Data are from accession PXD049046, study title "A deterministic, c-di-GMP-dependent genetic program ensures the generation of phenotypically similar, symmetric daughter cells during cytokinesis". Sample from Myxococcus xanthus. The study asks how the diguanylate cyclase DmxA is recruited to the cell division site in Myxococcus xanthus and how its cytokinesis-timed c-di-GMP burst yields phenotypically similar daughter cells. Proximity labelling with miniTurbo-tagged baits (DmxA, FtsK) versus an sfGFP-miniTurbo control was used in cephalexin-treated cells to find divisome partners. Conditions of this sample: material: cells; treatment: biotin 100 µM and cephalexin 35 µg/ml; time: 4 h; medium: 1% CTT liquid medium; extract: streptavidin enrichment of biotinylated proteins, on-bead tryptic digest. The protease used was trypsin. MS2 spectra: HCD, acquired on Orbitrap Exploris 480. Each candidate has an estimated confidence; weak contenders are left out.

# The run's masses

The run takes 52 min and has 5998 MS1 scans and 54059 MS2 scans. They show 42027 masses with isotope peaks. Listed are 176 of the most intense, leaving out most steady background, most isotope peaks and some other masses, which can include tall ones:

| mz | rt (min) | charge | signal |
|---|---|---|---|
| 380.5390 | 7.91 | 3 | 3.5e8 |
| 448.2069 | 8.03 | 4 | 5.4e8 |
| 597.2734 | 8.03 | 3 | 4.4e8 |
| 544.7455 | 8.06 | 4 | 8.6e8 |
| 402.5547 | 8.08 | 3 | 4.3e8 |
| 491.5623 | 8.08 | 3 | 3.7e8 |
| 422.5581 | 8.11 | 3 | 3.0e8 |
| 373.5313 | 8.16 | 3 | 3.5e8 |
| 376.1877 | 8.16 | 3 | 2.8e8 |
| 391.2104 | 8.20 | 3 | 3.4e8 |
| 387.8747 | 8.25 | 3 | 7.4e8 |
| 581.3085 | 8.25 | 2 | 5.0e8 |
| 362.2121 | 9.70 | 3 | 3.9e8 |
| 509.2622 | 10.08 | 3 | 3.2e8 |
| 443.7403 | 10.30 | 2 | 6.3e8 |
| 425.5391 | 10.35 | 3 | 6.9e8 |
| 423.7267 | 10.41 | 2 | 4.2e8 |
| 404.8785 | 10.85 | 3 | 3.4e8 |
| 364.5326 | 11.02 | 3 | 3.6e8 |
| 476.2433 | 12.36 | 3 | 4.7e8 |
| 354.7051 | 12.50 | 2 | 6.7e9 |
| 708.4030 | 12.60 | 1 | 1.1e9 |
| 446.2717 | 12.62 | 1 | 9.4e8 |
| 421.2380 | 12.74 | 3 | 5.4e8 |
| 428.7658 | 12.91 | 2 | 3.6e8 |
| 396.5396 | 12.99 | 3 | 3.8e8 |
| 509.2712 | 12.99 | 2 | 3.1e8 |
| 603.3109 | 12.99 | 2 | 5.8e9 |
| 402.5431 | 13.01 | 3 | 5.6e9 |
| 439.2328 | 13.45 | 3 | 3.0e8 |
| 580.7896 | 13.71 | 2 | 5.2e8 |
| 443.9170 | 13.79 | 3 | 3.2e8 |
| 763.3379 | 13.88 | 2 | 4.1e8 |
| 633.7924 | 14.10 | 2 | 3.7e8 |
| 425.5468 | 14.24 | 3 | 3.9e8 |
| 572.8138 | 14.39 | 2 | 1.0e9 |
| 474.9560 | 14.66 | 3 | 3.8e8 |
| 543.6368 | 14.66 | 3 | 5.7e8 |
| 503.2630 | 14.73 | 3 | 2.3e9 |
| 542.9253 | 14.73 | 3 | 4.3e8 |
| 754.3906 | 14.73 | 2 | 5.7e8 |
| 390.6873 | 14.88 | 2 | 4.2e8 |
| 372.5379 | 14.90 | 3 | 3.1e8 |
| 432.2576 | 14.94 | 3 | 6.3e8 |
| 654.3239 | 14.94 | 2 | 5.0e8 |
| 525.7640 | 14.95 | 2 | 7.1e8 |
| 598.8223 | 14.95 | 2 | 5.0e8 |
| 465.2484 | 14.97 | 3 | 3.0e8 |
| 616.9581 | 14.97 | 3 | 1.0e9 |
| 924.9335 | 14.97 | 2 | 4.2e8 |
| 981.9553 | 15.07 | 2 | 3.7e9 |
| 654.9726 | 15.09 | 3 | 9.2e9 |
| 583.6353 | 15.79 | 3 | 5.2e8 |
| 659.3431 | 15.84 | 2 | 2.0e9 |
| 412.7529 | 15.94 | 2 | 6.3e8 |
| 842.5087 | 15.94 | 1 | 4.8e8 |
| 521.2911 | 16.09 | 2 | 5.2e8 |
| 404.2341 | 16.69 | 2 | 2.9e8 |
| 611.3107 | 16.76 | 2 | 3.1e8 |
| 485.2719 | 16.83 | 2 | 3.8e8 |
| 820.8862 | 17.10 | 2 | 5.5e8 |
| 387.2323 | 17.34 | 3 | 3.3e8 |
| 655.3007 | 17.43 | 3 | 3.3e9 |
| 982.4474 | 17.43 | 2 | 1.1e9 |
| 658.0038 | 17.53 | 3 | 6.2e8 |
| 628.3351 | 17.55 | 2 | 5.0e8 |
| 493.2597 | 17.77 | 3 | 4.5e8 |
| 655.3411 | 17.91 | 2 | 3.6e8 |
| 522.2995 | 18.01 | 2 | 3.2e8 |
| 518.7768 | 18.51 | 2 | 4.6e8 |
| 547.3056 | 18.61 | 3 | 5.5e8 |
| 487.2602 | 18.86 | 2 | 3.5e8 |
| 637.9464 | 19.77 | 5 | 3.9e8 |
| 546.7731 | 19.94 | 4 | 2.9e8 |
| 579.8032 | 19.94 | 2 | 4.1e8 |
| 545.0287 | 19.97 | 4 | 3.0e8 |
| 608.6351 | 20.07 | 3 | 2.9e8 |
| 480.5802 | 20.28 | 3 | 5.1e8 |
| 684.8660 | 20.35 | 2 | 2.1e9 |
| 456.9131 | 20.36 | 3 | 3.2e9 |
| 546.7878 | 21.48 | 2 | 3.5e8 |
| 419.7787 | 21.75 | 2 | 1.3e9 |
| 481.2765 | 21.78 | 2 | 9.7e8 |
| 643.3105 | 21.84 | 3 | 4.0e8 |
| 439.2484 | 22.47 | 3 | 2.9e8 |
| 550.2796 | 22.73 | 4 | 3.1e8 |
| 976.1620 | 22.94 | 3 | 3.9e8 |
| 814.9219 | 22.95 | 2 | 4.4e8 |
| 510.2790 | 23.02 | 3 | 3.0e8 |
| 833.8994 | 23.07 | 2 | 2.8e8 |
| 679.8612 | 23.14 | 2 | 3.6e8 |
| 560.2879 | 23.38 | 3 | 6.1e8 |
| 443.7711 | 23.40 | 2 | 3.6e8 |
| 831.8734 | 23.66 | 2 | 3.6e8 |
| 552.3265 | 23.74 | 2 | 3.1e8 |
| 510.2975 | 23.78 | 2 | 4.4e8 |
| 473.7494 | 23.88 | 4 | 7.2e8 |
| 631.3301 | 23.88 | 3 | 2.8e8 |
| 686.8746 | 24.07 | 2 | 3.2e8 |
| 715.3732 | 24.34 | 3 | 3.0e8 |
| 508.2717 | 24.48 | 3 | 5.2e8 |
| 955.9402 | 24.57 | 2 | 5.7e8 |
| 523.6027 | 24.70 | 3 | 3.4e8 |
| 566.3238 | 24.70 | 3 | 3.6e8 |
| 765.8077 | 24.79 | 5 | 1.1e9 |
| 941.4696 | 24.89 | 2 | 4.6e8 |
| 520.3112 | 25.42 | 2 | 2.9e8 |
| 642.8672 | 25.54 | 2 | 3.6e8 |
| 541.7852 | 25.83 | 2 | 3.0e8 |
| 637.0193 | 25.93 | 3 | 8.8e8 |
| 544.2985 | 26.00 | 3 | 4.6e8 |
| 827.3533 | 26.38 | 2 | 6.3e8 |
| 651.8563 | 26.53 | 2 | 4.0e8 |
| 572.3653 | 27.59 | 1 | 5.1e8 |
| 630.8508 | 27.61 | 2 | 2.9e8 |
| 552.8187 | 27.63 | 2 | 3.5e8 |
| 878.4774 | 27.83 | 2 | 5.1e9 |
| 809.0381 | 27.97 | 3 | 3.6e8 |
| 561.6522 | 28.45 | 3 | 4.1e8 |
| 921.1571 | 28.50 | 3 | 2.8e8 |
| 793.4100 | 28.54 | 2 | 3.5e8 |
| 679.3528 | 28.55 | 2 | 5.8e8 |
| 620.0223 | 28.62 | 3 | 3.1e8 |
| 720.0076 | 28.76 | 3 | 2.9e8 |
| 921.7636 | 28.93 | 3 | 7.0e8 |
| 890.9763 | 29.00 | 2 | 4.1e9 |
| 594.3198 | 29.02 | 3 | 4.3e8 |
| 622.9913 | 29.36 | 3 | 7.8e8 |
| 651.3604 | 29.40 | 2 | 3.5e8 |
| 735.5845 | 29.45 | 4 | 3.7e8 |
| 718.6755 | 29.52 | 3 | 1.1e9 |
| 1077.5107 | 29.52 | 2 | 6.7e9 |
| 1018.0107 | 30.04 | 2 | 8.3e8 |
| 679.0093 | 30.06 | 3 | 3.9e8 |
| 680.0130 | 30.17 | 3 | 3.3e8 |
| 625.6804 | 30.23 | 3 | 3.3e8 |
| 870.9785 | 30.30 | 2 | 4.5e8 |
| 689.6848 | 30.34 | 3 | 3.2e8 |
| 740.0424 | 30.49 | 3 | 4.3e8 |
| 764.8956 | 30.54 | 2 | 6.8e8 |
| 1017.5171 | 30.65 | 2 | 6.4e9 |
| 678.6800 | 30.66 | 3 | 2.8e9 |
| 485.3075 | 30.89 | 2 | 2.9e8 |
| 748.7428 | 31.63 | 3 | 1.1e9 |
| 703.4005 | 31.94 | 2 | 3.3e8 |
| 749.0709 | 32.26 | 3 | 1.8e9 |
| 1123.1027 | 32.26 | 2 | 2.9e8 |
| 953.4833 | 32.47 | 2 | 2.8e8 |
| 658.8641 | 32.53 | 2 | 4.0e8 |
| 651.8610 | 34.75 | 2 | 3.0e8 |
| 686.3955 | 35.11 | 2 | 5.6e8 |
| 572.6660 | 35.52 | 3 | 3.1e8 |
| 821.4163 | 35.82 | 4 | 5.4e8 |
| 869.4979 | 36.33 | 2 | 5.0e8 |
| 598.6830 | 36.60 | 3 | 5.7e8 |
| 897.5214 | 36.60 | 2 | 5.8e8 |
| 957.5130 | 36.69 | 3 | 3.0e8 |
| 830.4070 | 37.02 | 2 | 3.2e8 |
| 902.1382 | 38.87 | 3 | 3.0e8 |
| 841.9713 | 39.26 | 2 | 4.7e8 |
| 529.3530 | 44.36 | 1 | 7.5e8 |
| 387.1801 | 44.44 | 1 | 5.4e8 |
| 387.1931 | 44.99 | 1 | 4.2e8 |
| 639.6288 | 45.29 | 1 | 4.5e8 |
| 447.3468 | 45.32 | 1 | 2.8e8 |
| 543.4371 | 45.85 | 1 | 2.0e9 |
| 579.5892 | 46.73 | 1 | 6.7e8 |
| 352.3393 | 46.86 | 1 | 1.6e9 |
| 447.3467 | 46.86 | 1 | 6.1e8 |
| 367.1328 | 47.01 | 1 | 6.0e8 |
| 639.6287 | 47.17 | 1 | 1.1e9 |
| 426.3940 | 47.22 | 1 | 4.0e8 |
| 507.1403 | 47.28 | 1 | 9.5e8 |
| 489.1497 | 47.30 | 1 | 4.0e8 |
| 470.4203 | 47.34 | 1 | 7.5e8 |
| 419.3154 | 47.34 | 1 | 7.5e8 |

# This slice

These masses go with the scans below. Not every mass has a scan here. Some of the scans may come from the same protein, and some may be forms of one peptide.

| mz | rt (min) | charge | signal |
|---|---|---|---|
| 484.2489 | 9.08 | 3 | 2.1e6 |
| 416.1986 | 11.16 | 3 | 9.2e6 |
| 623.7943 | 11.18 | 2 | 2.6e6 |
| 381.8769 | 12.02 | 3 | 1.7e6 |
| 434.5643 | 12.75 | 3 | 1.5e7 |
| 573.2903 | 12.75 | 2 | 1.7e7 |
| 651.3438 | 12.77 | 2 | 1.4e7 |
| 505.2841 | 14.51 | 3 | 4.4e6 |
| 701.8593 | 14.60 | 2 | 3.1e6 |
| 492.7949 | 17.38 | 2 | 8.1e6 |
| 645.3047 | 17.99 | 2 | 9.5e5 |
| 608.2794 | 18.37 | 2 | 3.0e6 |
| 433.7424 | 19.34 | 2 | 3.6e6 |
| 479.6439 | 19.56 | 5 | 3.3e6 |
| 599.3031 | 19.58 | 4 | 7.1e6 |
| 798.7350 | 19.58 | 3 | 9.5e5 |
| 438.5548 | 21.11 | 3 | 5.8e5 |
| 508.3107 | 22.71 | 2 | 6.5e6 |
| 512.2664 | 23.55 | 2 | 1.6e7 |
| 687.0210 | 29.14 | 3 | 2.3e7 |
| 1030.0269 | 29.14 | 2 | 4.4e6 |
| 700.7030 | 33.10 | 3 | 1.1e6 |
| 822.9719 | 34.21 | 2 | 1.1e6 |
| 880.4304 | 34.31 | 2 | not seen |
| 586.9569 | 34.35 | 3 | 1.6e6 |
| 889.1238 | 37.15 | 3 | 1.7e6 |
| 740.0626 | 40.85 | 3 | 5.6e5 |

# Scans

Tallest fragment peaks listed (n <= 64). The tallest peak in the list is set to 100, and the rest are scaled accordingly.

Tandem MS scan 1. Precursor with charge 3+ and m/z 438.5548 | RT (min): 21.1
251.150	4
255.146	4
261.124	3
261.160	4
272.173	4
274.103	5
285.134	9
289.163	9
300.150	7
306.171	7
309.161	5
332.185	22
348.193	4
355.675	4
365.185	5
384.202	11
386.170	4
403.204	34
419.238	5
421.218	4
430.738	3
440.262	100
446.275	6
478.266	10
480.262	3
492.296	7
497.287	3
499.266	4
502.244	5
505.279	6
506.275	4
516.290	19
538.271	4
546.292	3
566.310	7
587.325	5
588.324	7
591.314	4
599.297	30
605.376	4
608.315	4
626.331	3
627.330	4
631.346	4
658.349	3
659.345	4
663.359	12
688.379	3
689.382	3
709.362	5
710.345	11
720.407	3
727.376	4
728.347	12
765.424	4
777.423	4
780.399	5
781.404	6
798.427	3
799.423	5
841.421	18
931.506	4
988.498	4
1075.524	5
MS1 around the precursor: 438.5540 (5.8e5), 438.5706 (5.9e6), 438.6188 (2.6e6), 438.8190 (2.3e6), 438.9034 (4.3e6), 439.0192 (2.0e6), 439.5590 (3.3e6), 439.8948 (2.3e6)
Fragment matches: none
Rank 1: none found
Seems to contain ions of: VFHIETALNNR (3+, m/z 438.57): y2 289.16, b3 384.20, y3 403.20, b4 497.29, y4 516.29, y5 587.33, b5 626.33, b6 727.38

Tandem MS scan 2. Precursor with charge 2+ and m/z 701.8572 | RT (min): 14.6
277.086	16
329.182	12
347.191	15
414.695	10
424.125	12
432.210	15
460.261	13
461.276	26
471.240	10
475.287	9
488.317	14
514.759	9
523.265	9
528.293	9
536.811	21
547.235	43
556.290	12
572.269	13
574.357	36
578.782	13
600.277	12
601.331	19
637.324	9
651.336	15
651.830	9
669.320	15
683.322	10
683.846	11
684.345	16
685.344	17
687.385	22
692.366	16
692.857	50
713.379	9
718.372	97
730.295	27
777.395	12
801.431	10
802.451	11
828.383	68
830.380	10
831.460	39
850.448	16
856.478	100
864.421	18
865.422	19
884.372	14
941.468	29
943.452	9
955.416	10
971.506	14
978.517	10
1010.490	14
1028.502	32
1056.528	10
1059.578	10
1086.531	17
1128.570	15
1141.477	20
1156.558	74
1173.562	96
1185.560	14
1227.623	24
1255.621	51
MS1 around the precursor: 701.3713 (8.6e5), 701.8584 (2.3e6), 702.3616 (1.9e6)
Fragment matches:
347.19 y3 +EAK
856.48 y8
971.51 y9 +D
1086.53 y10 +D
1173.56 y11 +S
651.34 y12++ +K
432.21 b4
547.24 b5 +D
943.45 b9
1056.53 b10 +I
1185.56 b11 +E
329.18 y3-H2O
578.78 y11-NH3++
692.86 parent-H2O++
Rank 1: TKSDDPGELIEAK (confidence 0.99)
From: Amidohydrolase-related domain-containing protein (MXAN_5572, Q1D0W2)

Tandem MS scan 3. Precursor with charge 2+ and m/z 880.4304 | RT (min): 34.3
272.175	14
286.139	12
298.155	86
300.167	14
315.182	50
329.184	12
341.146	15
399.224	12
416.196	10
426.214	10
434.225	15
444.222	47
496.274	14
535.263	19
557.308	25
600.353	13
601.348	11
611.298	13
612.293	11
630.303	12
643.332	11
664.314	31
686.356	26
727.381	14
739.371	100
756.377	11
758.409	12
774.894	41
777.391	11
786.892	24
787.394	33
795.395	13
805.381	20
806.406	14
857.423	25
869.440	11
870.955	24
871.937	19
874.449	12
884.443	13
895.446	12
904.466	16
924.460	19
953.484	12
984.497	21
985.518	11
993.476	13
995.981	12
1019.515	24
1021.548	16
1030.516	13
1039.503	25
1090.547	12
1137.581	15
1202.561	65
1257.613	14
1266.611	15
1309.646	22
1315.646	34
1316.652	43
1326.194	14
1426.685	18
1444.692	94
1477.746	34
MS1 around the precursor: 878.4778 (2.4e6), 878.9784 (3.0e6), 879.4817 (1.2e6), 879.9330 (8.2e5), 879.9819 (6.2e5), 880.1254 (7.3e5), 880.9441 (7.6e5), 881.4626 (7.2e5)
Fragment matches:
434.23 y4
535.26 y5 +T
664.31 y6 +E
777.39 y7 +I
924.46 y8 +F
1039.50 y9 +D
1202.56 y10 +Y
1315.65 y11 +I
1444.69 y12 +E
786.89 y13++ +K
315.18 b2 +WK
444.22 b3 +E
557.31 b4 +I
1426.69 y12-H2O
298.16 b2-NH3
426.21 b3-H2O
787.39 y13++ isotope
1316.65 y11 isotope
Rank 1: WKEIYDFIETATDK selected as M+1 (confidence 0.99)
From: Phosphate transport regulator (MXAN_2281, Q1DA21)

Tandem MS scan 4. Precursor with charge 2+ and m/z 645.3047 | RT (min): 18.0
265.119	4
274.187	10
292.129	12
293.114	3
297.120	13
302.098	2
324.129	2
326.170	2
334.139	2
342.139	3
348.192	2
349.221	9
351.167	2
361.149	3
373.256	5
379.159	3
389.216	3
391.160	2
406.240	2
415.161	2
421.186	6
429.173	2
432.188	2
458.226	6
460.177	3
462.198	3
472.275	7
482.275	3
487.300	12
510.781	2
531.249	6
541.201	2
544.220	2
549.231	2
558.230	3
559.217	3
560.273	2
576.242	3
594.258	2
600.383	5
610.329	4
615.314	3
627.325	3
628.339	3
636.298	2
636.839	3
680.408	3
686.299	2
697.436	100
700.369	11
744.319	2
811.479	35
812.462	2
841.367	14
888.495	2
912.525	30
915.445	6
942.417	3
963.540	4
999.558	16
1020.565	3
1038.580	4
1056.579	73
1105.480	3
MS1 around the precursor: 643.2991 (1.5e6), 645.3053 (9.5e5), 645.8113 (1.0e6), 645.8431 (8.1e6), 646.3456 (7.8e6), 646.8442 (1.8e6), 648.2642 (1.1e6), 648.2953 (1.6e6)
Fragment matches:
429.17 y4
744.32 y7 +SID
841.37 y8 +P
421.19 y8++
942.42 y9 +T
1105.48 y10 +Y
348.19 b3 +AIY
615.31 b6-H2O
636.30 parent-H2O++
Rank 1: AIYTPSIDTGDH (confidence 0.75); something unlisted (confidence 0.25)
From: Large ribosomal subunit protein uL13 (rplM, Q1DAU5), if the peptide is right

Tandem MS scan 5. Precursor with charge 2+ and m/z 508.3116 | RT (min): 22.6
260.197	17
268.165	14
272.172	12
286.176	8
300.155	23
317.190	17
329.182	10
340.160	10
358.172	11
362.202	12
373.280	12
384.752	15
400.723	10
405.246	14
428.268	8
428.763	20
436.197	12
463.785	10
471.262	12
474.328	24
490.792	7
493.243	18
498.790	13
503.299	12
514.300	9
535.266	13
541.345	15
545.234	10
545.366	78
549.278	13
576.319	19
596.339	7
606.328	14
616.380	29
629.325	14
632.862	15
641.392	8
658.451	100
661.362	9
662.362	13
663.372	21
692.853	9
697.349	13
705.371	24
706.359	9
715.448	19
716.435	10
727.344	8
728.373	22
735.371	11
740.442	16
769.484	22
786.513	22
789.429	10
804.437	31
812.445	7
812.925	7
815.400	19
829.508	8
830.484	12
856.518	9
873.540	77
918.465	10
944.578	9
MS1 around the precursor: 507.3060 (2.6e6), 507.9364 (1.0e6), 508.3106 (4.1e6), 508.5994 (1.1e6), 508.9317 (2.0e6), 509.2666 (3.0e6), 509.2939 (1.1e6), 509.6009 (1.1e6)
Fragment matches:
260.20 y2 +LK
373.28 y3 +L
474.33 y4 +T
545.37 y5 +A
658.45 y6 +I
786.51 y7 +Q
873.54 y8 +S
944.58 y9 +A
358.17 b4
769.48 y7-NH3
384.75 y7-H2O++
856.52 y8-NH3
428.27 y8-H2O++
428.76 y8-NH3++
463.79 y9-H2O++
340.16 b4-H2O
268.17 int. IAT-H2O
286.18 int. IAT
329.18 int. SQI
Rank 1: AASQIATLLK (confidence 0.99)
From: Large ribosomal subunit protein uL13 (rplM, Q1DAU5)
Probable second peptide in the scan: LVVGLVGM[Oxidation]GR (2+, m/z 508.80): y4 436.20, y5 535.27, y7 705.37, y8 804.44

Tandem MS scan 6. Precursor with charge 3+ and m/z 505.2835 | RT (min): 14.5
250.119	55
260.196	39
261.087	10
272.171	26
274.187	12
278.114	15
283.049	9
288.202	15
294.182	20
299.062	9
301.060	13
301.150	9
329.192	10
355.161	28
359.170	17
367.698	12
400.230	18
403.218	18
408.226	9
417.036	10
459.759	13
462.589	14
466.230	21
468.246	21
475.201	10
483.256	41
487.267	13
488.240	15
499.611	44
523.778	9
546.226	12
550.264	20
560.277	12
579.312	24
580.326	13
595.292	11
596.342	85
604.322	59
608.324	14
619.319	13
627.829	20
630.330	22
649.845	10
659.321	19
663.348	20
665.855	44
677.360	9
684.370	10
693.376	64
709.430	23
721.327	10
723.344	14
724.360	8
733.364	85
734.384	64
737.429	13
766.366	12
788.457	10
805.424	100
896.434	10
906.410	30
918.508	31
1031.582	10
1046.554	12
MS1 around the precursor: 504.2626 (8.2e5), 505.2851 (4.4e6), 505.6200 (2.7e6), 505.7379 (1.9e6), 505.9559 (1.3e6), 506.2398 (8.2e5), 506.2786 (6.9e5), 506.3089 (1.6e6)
Fragment matches:
260.20 y2 +IK
677.36 y5 +C[Carbamidomethyl]KE
734.38 y6 +G
367.70 y6++
805.42 y7 +A
403.22 y7++
918.51 y8 +L
459.76 y8++
1031.58 y9 +I
580.33 y10++ +Q
693.38 y12++ +PE
462.59 y12+++
483.26 b4
596.34 b5 +I
709.43 b6 +L
627.83 b11++
684.37 b12++ +I
466.23 b4-NH3
579.31 b5-NH3
619.32 b11-NH3++
499.61 parent-NH3+++
355.16 int. PEQ
468.25 int. PEQI
Rank 1: KPEQILAGC[Carbamidomethyl]KEIK (confidence 0.99)
From: Phosphate transport regulator (MXAN_2281, Q1DA21)
Probable second peptide in the scan: NYEGFAGPR (2+, m/z 505.74): y2 272.17, b2 278.11, y3 329.19, y4 400.23, y6 604.32, y7 733.36

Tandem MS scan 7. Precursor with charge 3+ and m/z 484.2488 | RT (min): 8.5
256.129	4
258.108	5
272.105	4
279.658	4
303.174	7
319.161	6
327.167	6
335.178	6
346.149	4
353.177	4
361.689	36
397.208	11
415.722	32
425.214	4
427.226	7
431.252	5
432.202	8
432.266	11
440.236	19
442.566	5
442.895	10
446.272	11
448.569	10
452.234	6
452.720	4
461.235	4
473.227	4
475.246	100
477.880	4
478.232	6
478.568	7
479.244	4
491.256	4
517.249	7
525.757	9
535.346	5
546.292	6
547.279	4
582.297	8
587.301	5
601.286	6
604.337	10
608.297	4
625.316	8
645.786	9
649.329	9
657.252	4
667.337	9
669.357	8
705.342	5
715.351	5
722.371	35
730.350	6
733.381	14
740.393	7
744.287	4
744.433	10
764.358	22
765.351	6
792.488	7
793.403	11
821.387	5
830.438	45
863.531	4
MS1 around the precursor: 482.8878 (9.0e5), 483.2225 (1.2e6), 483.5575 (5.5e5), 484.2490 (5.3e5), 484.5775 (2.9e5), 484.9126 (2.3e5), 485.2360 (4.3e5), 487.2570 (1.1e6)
Fragment matches: none
Rank 1: no confident match

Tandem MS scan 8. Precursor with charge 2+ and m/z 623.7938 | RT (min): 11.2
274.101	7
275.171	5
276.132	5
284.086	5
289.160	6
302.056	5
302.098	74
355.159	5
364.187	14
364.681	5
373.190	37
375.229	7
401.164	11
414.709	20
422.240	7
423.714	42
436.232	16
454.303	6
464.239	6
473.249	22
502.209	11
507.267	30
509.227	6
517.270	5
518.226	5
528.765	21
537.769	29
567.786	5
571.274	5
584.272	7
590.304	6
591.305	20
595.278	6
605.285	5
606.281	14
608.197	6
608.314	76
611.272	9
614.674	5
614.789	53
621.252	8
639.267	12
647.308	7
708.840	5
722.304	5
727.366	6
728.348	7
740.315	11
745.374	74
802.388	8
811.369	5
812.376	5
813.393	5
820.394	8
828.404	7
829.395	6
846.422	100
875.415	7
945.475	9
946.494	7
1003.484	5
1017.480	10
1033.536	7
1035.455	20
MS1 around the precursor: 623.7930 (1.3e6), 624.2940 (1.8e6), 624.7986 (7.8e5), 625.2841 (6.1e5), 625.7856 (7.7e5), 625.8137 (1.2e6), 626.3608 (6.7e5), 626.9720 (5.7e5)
Fragment matches:
289.16 y2 +NR
436.23 y3 +F
507.27 y4 +A
608.31 y5 +T
745.37 y6 +H
373.19 y6++
846.42 y7 +T
423.71 y7++
945.48 y8 +V
473.25 y8++
537.77 y9++ +E
595.28 y10++ +D
302.10 b3 +GDE
401.16 b4 +V
502.21 b5 +T
639.27 b6 +H
740.32 b7 +T
811.37 b8 +A
590.30 y5-H2O
727.37 y6-H2O
728.35 y6-NH3
364.19 y6-H2O++
364.68 y6-NH3++
828.40 y7-H2O
829.40 y7-NH3
414.71 y7-H2O++
464.24 y8-H2O++
528.77 y9-H2O++
284.09 b3-H2O
621.25 b6-H2O
722.30 b7-H2O
274.10 a3
614.79 parent-H2O++
812.38 b8 isotope
Rank 1: GDEVTHTAFNR (confidence 0.99)
From: Phosphate transport regulator (MXAN_2281, Q1DA21)

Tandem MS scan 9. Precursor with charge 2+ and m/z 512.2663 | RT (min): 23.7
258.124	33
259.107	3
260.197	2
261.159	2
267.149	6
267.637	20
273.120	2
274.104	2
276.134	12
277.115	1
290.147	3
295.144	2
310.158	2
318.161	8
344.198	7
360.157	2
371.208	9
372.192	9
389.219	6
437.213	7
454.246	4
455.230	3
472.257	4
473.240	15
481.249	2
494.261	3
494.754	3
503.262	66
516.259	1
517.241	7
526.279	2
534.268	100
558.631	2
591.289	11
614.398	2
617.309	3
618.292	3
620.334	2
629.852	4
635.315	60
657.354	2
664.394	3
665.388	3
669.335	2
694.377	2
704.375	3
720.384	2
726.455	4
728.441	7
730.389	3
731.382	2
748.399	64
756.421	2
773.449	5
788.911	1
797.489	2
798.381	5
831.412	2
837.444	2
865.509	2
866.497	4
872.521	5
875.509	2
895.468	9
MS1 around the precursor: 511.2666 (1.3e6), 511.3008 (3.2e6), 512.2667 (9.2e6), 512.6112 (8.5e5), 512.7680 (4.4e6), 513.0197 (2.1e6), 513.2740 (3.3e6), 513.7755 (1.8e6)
Fragment matches:
290.15 y2 +DR
437.21 y3 +F
534.27 y4 +P
267.64 y4++
635.32 y5 +T
318.16 y5++
748.40 y6 +I
895.47 y7 +F
276.13 b2 +QF
389.22 b3 +I
273.12 y2-NH3
516.26 y4-H2O
517.24 y4-NH3
617.31 y5-H2O
618.29 y5-NH3
730.39 y6-H2O
258.12 b2-H2O
259.11 b2-NH3
371.21 b3-H2O
372.19 b3-NH3
472.26 b4-H2O
473.24 b4-NH3
831.41 b7-H2O
503.26 parent-H2O++
261.16 int. FI
360.16 int. PFD
Rank 1: QFITPFDR (confidence 0.99)
From: Phosphate transport regulator (MXAN_2281, Q1DA21)

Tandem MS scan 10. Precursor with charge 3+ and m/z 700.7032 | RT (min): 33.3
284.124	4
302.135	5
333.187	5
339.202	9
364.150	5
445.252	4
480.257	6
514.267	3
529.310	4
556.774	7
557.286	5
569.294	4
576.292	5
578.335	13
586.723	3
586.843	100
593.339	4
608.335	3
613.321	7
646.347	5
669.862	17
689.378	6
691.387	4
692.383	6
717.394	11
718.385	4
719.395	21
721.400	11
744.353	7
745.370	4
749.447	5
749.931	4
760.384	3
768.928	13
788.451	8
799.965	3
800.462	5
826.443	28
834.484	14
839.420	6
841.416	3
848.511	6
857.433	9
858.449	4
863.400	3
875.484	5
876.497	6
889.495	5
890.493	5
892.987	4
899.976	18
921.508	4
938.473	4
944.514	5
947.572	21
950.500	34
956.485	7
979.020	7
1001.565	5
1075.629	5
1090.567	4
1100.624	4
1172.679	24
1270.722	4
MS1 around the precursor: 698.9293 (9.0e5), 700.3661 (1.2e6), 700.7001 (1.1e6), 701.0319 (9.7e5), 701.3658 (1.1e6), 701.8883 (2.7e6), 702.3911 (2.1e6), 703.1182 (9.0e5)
Fragment matches:
576.29 y5
689.38 y6 +L
788.45 y7 +V
1001.57 y9 +NV
1100.62 y10 +V
1270.72 y12 +GL
749.45 y14++ +VQ
799.97 y15++ +T
892.99 y17++ +GE
921.51 y18++ +G
979.02 y19++ +N[Deamidated]
691.39 y13-NH3++
800.46 y15++ isotope
Rank 1: AAN[Deamidated]GGETVQGLVNVVLDKEGK selected as M+1 (confidence 0.90)
From: Biopolymer transporter ExbD (BHS09_32570, A0AAE6KVN9)

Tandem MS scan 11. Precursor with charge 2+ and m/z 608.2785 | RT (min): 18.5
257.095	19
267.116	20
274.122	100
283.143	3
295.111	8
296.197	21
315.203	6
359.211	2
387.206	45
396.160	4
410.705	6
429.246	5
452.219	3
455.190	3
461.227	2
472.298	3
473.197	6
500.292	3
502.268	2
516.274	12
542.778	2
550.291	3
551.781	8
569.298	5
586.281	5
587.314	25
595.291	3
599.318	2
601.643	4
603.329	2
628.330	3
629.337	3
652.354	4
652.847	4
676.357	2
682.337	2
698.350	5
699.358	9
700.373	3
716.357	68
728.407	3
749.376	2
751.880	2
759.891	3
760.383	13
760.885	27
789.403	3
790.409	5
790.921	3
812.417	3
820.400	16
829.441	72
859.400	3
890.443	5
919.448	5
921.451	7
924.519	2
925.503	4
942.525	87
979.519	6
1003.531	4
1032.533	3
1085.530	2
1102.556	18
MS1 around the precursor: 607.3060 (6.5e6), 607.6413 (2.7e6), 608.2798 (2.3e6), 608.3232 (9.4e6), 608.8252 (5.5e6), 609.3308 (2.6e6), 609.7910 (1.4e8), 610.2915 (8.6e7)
Fragment matches:
595.29 y5
820.40 y7 +PQ
410.71 y7++
921.45 y8 +T
461.23 y8++
295.11 b2 +MY
396.16 b3 +T
452.22 y8-H2O++
267.12 a2
Rank 1: MYTPQGYMPK (confidence 0.90)
From: Amidohydrolase-related domain-containing protein (MXAN_5572, Q1D0W2)
Probable second peptide in the scan: IC[Carbamidomethyl]LIEASNAPK (2+, m/z 608.32): b2 274.12, y3 315.20, b3 387.21, y4 429.25, b4 500.29, y6 587.31, b5 629.34, b6 700.37, y7 716.36, y8 829.44, y9 942.53, y10 1102.56

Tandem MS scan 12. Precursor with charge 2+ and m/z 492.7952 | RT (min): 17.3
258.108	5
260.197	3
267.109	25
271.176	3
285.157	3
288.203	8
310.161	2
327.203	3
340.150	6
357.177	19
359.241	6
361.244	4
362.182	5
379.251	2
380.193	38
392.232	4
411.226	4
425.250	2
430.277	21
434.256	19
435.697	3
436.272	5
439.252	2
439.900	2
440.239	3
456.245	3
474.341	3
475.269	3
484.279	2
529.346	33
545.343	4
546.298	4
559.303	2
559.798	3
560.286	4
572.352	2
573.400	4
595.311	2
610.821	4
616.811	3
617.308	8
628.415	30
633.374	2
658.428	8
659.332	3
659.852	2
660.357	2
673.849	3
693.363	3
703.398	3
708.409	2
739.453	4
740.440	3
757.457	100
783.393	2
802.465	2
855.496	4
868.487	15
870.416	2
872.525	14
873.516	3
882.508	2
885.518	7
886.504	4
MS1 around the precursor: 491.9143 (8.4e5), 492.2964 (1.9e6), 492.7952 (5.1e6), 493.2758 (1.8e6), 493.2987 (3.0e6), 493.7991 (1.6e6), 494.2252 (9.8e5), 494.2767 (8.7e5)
Fragment matches:
288.20 y2 +LR
359.24 y3 +A
430.28 y4 +A
529.35 y5 +V
628.42 y6 +V
757.46 y7 +E
885.52 y8 +Q
357.18 b3 +VQE
456.25 b4 +V
271.18 y2-NH3
739.45 y7-H2O
868.49 y8-NH3
434.26 y8-H2O++
340.15 b3-NH3
484.28 parent-NH3++
258.11 int. QE
Rank 1: VQEVVAALR (confidence 0.99)
From: Phosphate transport regulator (MXAN_2281, Q1DA21)

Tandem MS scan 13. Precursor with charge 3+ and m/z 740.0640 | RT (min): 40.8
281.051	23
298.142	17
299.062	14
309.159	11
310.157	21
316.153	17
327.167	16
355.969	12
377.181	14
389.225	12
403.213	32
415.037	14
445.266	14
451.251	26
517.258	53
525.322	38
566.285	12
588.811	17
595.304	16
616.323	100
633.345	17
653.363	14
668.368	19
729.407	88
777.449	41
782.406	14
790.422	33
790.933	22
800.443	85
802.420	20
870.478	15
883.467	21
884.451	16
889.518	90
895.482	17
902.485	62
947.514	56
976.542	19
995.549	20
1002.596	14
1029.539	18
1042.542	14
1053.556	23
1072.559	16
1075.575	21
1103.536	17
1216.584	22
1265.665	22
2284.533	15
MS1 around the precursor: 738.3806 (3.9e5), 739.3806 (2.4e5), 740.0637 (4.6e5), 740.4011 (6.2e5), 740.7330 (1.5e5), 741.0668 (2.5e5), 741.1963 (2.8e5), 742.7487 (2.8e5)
Fragment matches:
403.21 y3 +PMR
517.26 y4 +N
616.32 y5 +V
729.41 y6 +I
800.44 y7 +A
947.51 y8 +F
1075.58 y9 +Q
588.81 y10++ +T
668.37 b6
782.41 b7 +N
895.48 b8 +L
1042.54 b9 +F
327.17 int. PTQ
377.18 int. FTQ
653.36 int. PTQVNL
Rank 1: ELPTQVNLFTQFAIVNPMR (confidence 0.99)
From: Amidohydrolase-related domain-containing protein (MXAN_5572, Q1D0W2)

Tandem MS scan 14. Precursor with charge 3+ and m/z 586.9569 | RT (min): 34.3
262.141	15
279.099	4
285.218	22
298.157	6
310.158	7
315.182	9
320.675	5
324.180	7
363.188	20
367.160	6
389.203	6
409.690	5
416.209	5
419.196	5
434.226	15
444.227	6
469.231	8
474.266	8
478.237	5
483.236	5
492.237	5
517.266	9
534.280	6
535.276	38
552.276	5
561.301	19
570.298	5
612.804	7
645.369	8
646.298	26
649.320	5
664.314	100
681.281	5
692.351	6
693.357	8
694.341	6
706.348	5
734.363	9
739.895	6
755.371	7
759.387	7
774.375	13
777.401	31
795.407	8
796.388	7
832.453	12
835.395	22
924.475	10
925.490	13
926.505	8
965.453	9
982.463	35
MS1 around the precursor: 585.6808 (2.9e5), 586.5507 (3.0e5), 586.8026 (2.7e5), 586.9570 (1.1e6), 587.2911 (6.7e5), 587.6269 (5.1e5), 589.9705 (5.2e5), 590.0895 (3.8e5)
Fragment matches:
262.14 y2 +DK
363.19 y3 +T
434.23 y4 +A
535.28 y5 +T
664.31 y6 +E
777.40 y7 +I
389.20 y7++
924.48 y8 +F
315.18 b2 +WK
444.23 b3 +E
835.40 b6 +IYD
982.46 b7 +F
612.80 b9++ +IE
416.21 y4-H2O
517.27 y5-H2O
646.30 y6-H2O
759.39 y7-H2O
649.32 y11-H2O++
298.16 b2-NH3
409.69 b6-NH3++
965.45 b7-NH3
279.10 int. YD
Rank 1: WKEIYDFIETATDK (confidence 0.99)
From: Phosphate transport regulator (MXAN_2281, Q1DA21)

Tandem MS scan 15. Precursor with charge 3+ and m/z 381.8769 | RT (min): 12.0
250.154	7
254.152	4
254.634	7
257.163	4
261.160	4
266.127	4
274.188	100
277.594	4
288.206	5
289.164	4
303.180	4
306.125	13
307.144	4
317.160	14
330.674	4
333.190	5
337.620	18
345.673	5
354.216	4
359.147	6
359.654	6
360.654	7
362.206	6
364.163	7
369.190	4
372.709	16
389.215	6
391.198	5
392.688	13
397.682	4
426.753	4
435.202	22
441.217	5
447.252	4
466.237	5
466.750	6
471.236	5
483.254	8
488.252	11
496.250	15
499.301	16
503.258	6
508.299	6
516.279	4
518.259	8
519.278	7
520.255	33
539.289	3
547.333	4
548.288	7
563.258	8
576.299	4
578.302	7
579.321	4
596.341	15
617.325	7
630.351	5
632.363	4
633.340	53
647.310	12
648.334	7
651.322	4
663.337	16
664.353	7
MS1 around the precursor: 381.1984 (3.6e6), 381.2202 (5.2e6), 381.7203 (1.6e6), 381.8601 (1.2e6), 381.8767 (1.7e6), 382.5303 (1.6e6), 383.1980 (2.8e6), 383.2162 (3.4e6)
Compared with scan 6, this peptide measures about 370.22 Da lighter. Shared peaks include that scan's b4 and b5. Moved by the same mass: scan 6's y5 to 307.14 (y2 here), y6 to 364.16 (y3 here), y7 to 435.20 (y4 here), y8 to 548.29 (y5 here).
Fragment matches:
307.14 y2 +C[Carbamidomethyl]K
364.16 y3 +G
435.20 y4 +A
548.29 y5 +L
483.25 b4
596.34 b5 +I
466.24 b4-NH3
579.32 b5-NH3
Rank 1: KPEQILAGC[Carbamidomethyl]K (confidence 0.90)
From: Phosphate transport regulator (MXAN_2281, Q1DA21)

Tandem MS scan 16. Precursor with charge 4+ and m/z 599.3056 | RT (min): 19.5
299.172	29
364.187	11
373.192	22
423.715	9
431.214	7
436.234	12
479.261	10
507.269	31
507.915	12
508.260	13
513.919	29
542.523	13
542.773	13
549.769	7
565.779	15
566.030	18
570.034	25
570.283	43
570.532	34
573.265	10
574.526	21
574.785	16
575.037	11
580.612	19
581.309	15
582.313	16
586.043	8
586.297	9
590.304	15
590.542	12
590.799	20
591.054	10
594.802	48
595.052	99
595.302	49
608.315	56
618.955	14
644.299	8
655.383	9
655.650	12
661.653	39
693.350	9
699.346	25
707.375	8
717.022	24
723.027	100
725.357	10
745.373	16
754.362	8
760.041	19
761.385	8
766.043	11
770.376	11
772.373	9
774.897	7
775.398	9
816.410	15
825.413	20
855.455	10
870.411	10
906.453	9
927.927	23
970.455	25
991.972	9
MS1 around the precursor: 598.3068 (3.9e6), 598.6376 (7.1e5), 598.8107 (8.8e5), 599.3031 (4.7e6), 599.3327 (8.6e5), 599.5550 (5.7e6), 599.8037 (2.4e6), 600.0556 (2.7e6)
Against scan 8, the neutral mass is about 1147.62 Da heavier. Recurring here: that scan's y3, y4, y5, y6, y6++ and y7++.
Fragment matches:
436.23 y3 +FNR
507.27 y4 +A
608.32 y5 +T
745.37 y6 +H
373.19 y6++
423.72 y7++ +T
770.38 y13++
513.92 y13+++
870.41 y15++ +AE
580.61 y15+++
927.93 y16++ +D
618.96 y16+++
991.97 y17++ +K
661.65 y17+++
699.35 y18+++ +L
723.03 y19+++ +A
542.52 y19++++
299.17 b3 +VQA
655.38 b6 +LKD
855.46 b8 +AE
725.36 b13++
774.90 b14++ +V
825.41 b15++ +T
590.30 y5-H2O
364.19 y6-H2O++
816.41 b15-H2O++
594.80 parent-H2O++++
595.05 parent-NH3++++
542.77 y19++++ isotope
595.30 parent-NH3++++ isotope
775.40 b14++ isotope
Rank 1: VQALKDAEHRGDEVTHTAFNR (confidence 0.99)
From: Phosphate transport regulator (MXAN_2281, Q1DA21)

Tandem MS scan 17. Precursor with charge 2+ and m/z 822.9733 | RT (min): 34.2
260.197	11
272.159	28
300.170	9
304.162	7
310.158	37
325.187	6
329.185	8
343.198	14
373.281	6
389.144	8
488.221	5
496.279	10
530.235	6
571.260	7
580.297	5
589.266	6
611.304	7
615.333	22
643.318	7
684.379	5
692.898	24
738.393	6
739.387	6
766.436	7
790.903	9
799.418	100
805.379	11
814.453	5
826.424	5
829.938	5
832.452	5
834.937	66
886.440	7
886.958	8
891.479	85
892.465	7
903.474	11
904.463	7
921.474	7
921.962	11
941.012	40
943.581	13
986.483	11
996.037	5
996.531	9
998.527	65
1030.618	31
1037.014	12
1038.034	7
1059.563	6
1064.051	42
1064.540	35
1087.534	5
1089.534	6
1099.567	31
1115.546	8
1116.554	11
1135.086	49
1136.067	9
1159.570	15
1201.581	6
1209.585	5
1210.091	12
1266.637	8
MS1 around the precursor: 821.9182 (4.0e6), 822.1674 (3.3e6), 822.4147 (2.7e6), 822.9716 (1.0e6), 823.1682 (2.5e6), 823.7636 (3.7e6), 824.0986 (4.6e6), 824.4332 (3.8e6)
Fragment matches:
260.20 y2 +IK
373.28 y3 +I
943.58 y9
1030.62 y10 +S
692.90 y11++ +K[Biotin]
766.44 y12++ +F
615.33 b3 +LFK[Biotin]
1159.57 b9
580.30 b9++
684.38 b11-H2O++
814.45 parent-NH3++
Rank 1: LFK[Biotin]SGADTLLIIK (confidence 0.40); something unlisted (confidence 0.60)
From: Phosphate transport regulator (MXAN_2281, Q1DA21), if the peptide is right

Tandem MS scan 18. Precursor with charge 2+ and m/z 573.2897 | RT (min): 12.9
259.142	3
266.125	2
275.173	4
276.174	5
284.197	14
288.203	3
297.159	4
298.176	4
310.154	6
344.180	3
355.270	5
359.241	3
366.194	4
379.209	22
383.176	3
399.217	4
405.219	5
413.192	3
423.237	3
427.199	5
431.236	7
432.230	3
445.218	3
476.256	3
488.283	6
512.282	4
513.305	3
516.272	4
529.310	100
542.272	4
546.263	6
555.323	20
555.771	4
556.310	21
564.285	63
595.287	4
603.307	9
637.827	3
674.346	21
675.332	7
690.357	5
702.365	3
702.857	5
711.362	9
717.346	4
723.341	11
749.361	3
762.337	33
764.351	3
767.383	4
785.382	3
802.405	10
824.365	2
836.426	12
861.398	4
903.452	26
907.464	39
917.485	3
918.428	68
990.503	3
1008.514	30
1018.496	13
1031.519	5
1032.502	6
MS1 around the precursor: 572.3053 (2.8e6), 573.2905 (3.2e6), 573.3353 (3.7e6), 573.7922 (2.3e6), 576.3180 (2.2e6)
Fragment matches:
288.20 y2 +LR
359.24 y3 +A
488.28 y4 +E
603.31 y5 +D
674.35 y6 +A
802.41 y7 +Q
903.45 y8 +T
1032.50 y9 +E
344.18 b3 +LET
785.38 y7-NH3
564.29 parent-H2O++
Rank 1: LETQADEALR (confidence 0.90)
From: Phosphate transport regulator (MXAN_2281, Q1DA21)
Probable second peptide in the scan: IIGVSEDAQGR (2+, m/z 572.80): b3 284.20, y4 431.24, y5 546.26, y7 762.34, y9 918.43

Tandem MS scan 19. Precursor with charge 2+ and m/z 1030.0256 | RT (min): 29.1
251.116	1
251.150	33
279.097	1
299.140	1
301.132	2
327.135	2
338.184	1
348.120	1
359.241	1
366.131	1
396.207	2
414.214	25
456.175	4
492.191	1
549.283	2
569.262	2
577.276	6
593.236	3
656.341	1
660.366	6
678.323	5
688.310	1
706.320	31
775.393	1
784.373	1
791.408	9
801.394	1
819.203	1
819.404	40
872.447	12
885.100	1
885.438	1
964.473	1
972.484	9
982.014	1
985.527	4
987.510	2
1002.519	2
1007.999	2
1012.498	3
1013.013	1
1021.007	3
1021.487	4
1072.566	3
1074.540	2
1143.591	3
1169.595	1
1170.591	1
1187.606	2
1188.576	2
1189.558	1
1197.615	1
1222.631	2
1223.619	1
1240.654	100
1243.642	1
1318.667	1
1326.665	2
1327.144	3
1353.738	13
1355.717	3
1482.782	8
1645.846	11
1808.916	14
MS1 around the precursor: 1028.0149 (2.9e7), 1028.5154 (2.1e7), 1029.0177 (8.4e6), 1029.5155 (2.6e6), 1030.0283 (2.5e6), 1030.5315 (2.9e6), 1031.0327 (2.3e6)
Fragment matches:
359.24 y3 +LAR
660.37 y6 +ATE
775.39 y7 +D
872.45 y8 +P
985.53 y9 +L
1072.57 y10 +S
1143.59 y11 +A
1240.65 y12 +P
1353.74 y13 +I
1482.78 y14 +E
1645.85 y15 +Y
1808.92 y16 +Y
251.15 b2 +LH
414.21 b3 +Y
577.28 b4 +Y
706.32 b5 +E
819.40 b6 +I
1187.61 b10
1223.62 y12-NH3
964.47 y17-H2O++
396.21 b3-H2O
688.31 b5-H2O
801.39 b6-H2O
1169.60 b10-H2O
549.28 a4
678.32 a5
791.41 a6
299.14 int. YY-CO
301.13 int. HY
327.14 int. YY
456.18 int. YYE
569.26 int. YYEI
593.24 int. HYYE
1170.59 b10-H2O isotope
Rank 1: LHYYEIPASLPDATELAR (confidence 0.99)
From: Phosphate transport regulator (MXAN_2281, Q1DA21)

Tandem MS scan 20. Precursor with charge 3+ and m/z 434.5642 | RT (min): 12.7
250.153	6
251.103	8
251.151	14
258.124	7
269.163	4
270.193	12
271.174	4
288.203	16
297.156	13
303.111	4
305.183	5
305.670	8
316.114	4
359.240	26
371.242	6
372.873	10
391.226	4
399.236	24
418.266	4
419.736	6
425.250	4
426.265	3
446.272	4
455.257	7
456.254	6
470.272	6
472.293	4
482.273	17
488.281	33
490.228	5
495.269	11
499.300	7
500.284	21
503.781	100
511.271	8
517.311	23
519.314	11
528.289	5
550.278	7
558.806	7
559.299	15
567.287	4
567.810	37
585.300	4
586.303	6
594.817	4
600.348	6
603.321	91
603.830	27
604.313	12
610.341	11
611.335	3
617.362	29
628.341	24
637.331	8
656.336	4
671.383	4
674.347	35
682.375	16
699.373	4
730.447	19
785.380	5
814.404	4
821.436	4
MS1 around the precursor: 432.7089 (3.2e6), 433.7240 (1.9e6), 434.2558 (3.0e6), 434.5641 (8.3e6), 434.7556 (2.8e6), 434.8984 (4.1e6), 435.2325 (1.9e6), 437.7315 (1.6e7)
Against scan 18, this peptide measures about 156.11 Da heavier. The peaks in common include scan 18's y2, y3, y4 and y6. Shifted by that mass: that scan's b3 to 500.28 (b4 here).
Fragment matches:
288.20 y2 +LR
359.24 y3 +A
488.28 y4 +E
674.35 y6 +AD
270.19 b2 +RL
399.24 b3 +E
500.28 b4 +T
628.34 b5 +Q
699.37 b6 +A
814.40 b7 +D
271.17 y2-NH3
470.27 y4-H2O
585.30 y5-H2O
656.34 y6-H2O
785.38 y7-NH3
482.27 b4-H2O
305.67 b5-H2O++
371.24 a3
600.35 a5
671.38 a6
316.11 int. ADE
Rank 1: RLETQADEALR (confidence 0.99)
From: Phosphate transport regulator (MXAN_2281, Q1DA21)

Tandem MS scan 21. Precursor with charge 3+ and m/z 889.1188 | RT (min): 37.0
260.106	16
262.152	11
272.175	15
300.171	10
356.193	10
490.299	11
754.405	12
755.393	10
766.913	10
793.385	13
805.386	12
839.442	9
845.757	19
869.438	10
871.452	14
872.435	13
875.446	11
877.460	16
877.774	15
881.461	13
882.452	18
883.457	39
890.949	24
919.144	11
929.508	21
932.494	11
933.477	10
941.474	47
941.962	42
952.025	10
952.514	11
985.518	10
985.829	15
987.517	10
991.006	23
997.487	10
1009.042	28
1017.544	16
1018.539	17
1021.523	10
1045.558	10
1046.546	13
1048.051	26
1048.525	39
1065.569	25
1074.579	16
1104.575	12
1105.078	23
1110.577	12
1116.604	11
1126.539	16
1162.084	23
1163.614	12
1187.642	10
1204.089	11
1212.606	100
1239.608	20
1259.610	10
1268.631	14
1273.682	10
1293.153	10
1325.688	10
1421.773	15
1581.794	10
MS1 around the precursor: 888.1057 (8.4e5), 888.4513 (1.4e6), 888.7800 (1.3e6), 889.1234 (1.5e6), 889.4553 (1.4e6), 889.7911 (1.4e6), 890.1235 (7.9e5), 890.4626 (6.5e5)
Fragment matches:
882.45 y7
997.49 y8 +D
1126.54 y9 +E
1239.61 y10 +L
1581.79 y13 +VDK
890.95 y16++ +GAA
941.47 y17++ +T
991.01 y18++ +V
1104.58 y20++ +LN
1162.08 y21++ +D
1212.61 y22++ +T
1204.09 y22-NH3++
883.46 parent-NH3+++
1105.08 y20++ isotope
Rank 1: LQTDLNVTGAAVDKLEDNFTTLMR (confidence 0.90)
From: Amidohydrolase-related domain-containing protein (MXAN_5572, Q1D0W2)

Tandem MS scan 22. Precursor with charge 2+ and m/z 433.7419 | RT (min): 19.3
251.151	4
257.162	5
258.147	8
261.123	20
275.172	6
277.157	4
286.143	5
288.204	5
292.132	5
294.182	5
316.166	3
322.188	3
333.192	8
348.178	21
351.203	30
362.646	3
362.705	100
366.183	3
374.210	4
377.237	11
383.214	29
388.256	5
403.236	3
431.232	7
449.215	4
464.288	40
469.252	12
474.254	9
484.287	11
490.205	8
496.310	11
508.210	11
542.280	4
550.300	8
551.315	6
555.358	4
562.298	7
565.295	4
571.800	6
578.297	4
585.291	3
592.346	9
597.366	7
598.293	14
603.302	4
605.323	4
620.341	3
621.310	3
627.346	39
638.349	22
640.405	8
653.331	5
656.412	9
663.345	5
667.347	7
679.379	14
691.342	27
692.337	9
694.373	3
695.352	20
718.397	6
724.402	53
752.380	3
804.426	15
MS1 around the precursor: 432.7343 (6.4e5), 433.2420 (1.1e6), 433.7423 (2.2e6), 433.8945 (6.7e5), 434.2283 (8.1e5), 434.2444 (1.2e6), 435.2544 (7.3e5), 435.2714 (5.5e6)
Fragment matches:
294.18 y2 +FK
351.20 y3 +G
464.29 y4 +I
627.35 y5 +Y
724.40 y6 +P
362.71 y6++
277.16 y2-NH3
333.19 y3-H2O
374.21 int. PYI
431.23 int. PYIG
578.30 int. PYIGF
Rank 1: AAPYIGFK (confidence 0.98)
From: Amidohydrolase-related domain-containing protein (MXAN_5572, Q1D0W2)

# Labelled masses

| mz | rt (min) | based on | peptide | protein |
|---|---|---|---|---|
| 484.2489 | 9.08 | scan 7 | unknown | - |
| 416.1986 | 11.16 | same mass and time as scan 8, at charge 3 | GDEVTHTAFNR | Phosphate transport regulator (Q1DA21) |
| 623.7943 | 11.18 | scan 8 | GDEVTHTAFNR | Phosphate transport regulator (Q1DA21) |
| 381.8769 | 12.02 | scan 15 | KPEQILAGC[Carbamidomethyl]K | Phosphate transport regulator (Q1DA21) |
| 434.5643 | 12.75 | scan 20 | RLETQADEALR | Phosphate transport regulator (Q1DA21) |
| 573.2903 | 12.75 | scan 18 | LETQADEALR | Phosphate transport regulator (Q1DA21) |
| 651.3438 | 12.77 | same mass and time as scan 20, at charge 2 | RLETQADEALR | Phosphate transport regulator (Q1DA21) |
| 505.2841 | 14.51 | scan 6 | KPEQILAGC[Carbamidomethyl]KEIK | Phosphate transport regulator (Q1DA21) |
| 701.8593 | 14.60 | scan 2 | TKSDDPGELIEAK | Amidohydrolase-related domain-containing protein (Q1D0W2) |
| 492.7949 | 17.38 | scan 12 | VQEVVAALR | Phosphate transport regulator (Q1DA21) |
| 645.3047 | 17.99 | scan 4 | AIYTPSIDTGDH (uncertain) | rplM, if the peptide is right |
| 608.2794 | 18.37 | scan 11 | MYTPQGYMPK | Amidohydrolase-related domain-containing protein (Q1D0W2) |
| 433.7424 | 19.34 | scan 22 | AAPYIGFK | Amidohydrolase-related domain-containing protein (Q1D0W2) |
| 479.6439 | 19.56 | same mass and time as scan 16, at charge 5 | VQALKDAEHRGDEVTHTAFNR | Phosphate transport regulator (Q1DA21) |
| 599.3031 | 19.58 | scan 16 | VQALKDAEHRGDEVTHTAFNR | Phosphate transport regulator (Q1DA21) |
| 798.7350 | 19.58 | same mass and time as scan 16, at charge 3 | VQALKDAEHRGDEVTHTAFNR | Phosphate transport regulator (Q1DA21) |
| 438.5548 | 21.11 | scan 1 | unknown | - |
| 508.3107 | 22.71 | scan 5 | AASQIATLLK | rplM |
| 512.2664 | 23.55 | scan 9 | QFITPFDR | Phosphate transport regulator (Q1DA21) |
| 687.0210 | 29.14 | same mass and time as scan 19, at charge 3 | LHYYEIPASLPDATELAR | Phosphate transport regulator (Q1DA21) |
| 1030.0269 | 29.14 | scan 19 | LHYYEIPASLPDATELAR | Phosphate transport regulator (Q1DA21) |
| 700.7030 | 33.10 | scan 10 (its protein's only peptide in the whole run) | AAN[Deamidated]GGETVQGLVNVVLDKEGK selected as M+1 | Biopolymer transporter ExbD (A0AAE6KVN9) (rests on one peptide) |
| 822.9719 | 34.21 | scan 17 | LFK[Biotin]SGADTLLIIK (only a guess) | Phosphate transport regulator (Q1DA21), if the peptide is right |
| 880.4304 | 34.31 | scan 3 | WKEIYDFIETATDK selected as M+1 | Phosphate transport regulator (Q1DA21) |
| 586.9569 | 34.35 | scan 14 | WKEIYDFIETATDK | Phosphate transport regulator (Q1DA21) |
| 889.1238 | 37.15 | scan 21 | LQTDLNVTGAAVDKLEDNFTTLMR | Amidohydrolase-related domain-containing protein (Q1D0W2) |
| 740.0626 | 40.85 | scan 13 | ELPTQVNLFTQFAIVNPMR | Amidohydrolase-related domain-containing protein (Q1D0W2) |

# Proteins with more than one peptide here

- Scans 2, 11, 13, 21 and 22: 5 peptides of Amidohydrolase-related domain-containing protein (MXAN_5572, Q1D0W2). These scans cover residues 243-255, 313-330, 582-600 and 618-641 of its 669 residues.
- Scans 3, 6, 8, 9, 12, 14, 15, 16, 18, 19 and 20: 10 peptides of Phosphate transport regulator (MXAN_2281, Q1DA21). These scans cover residues 44-64, 68-75, 99-116, 125-133, 137-160 and 179-192 of its 208 residues. Scan 17 may belong here too.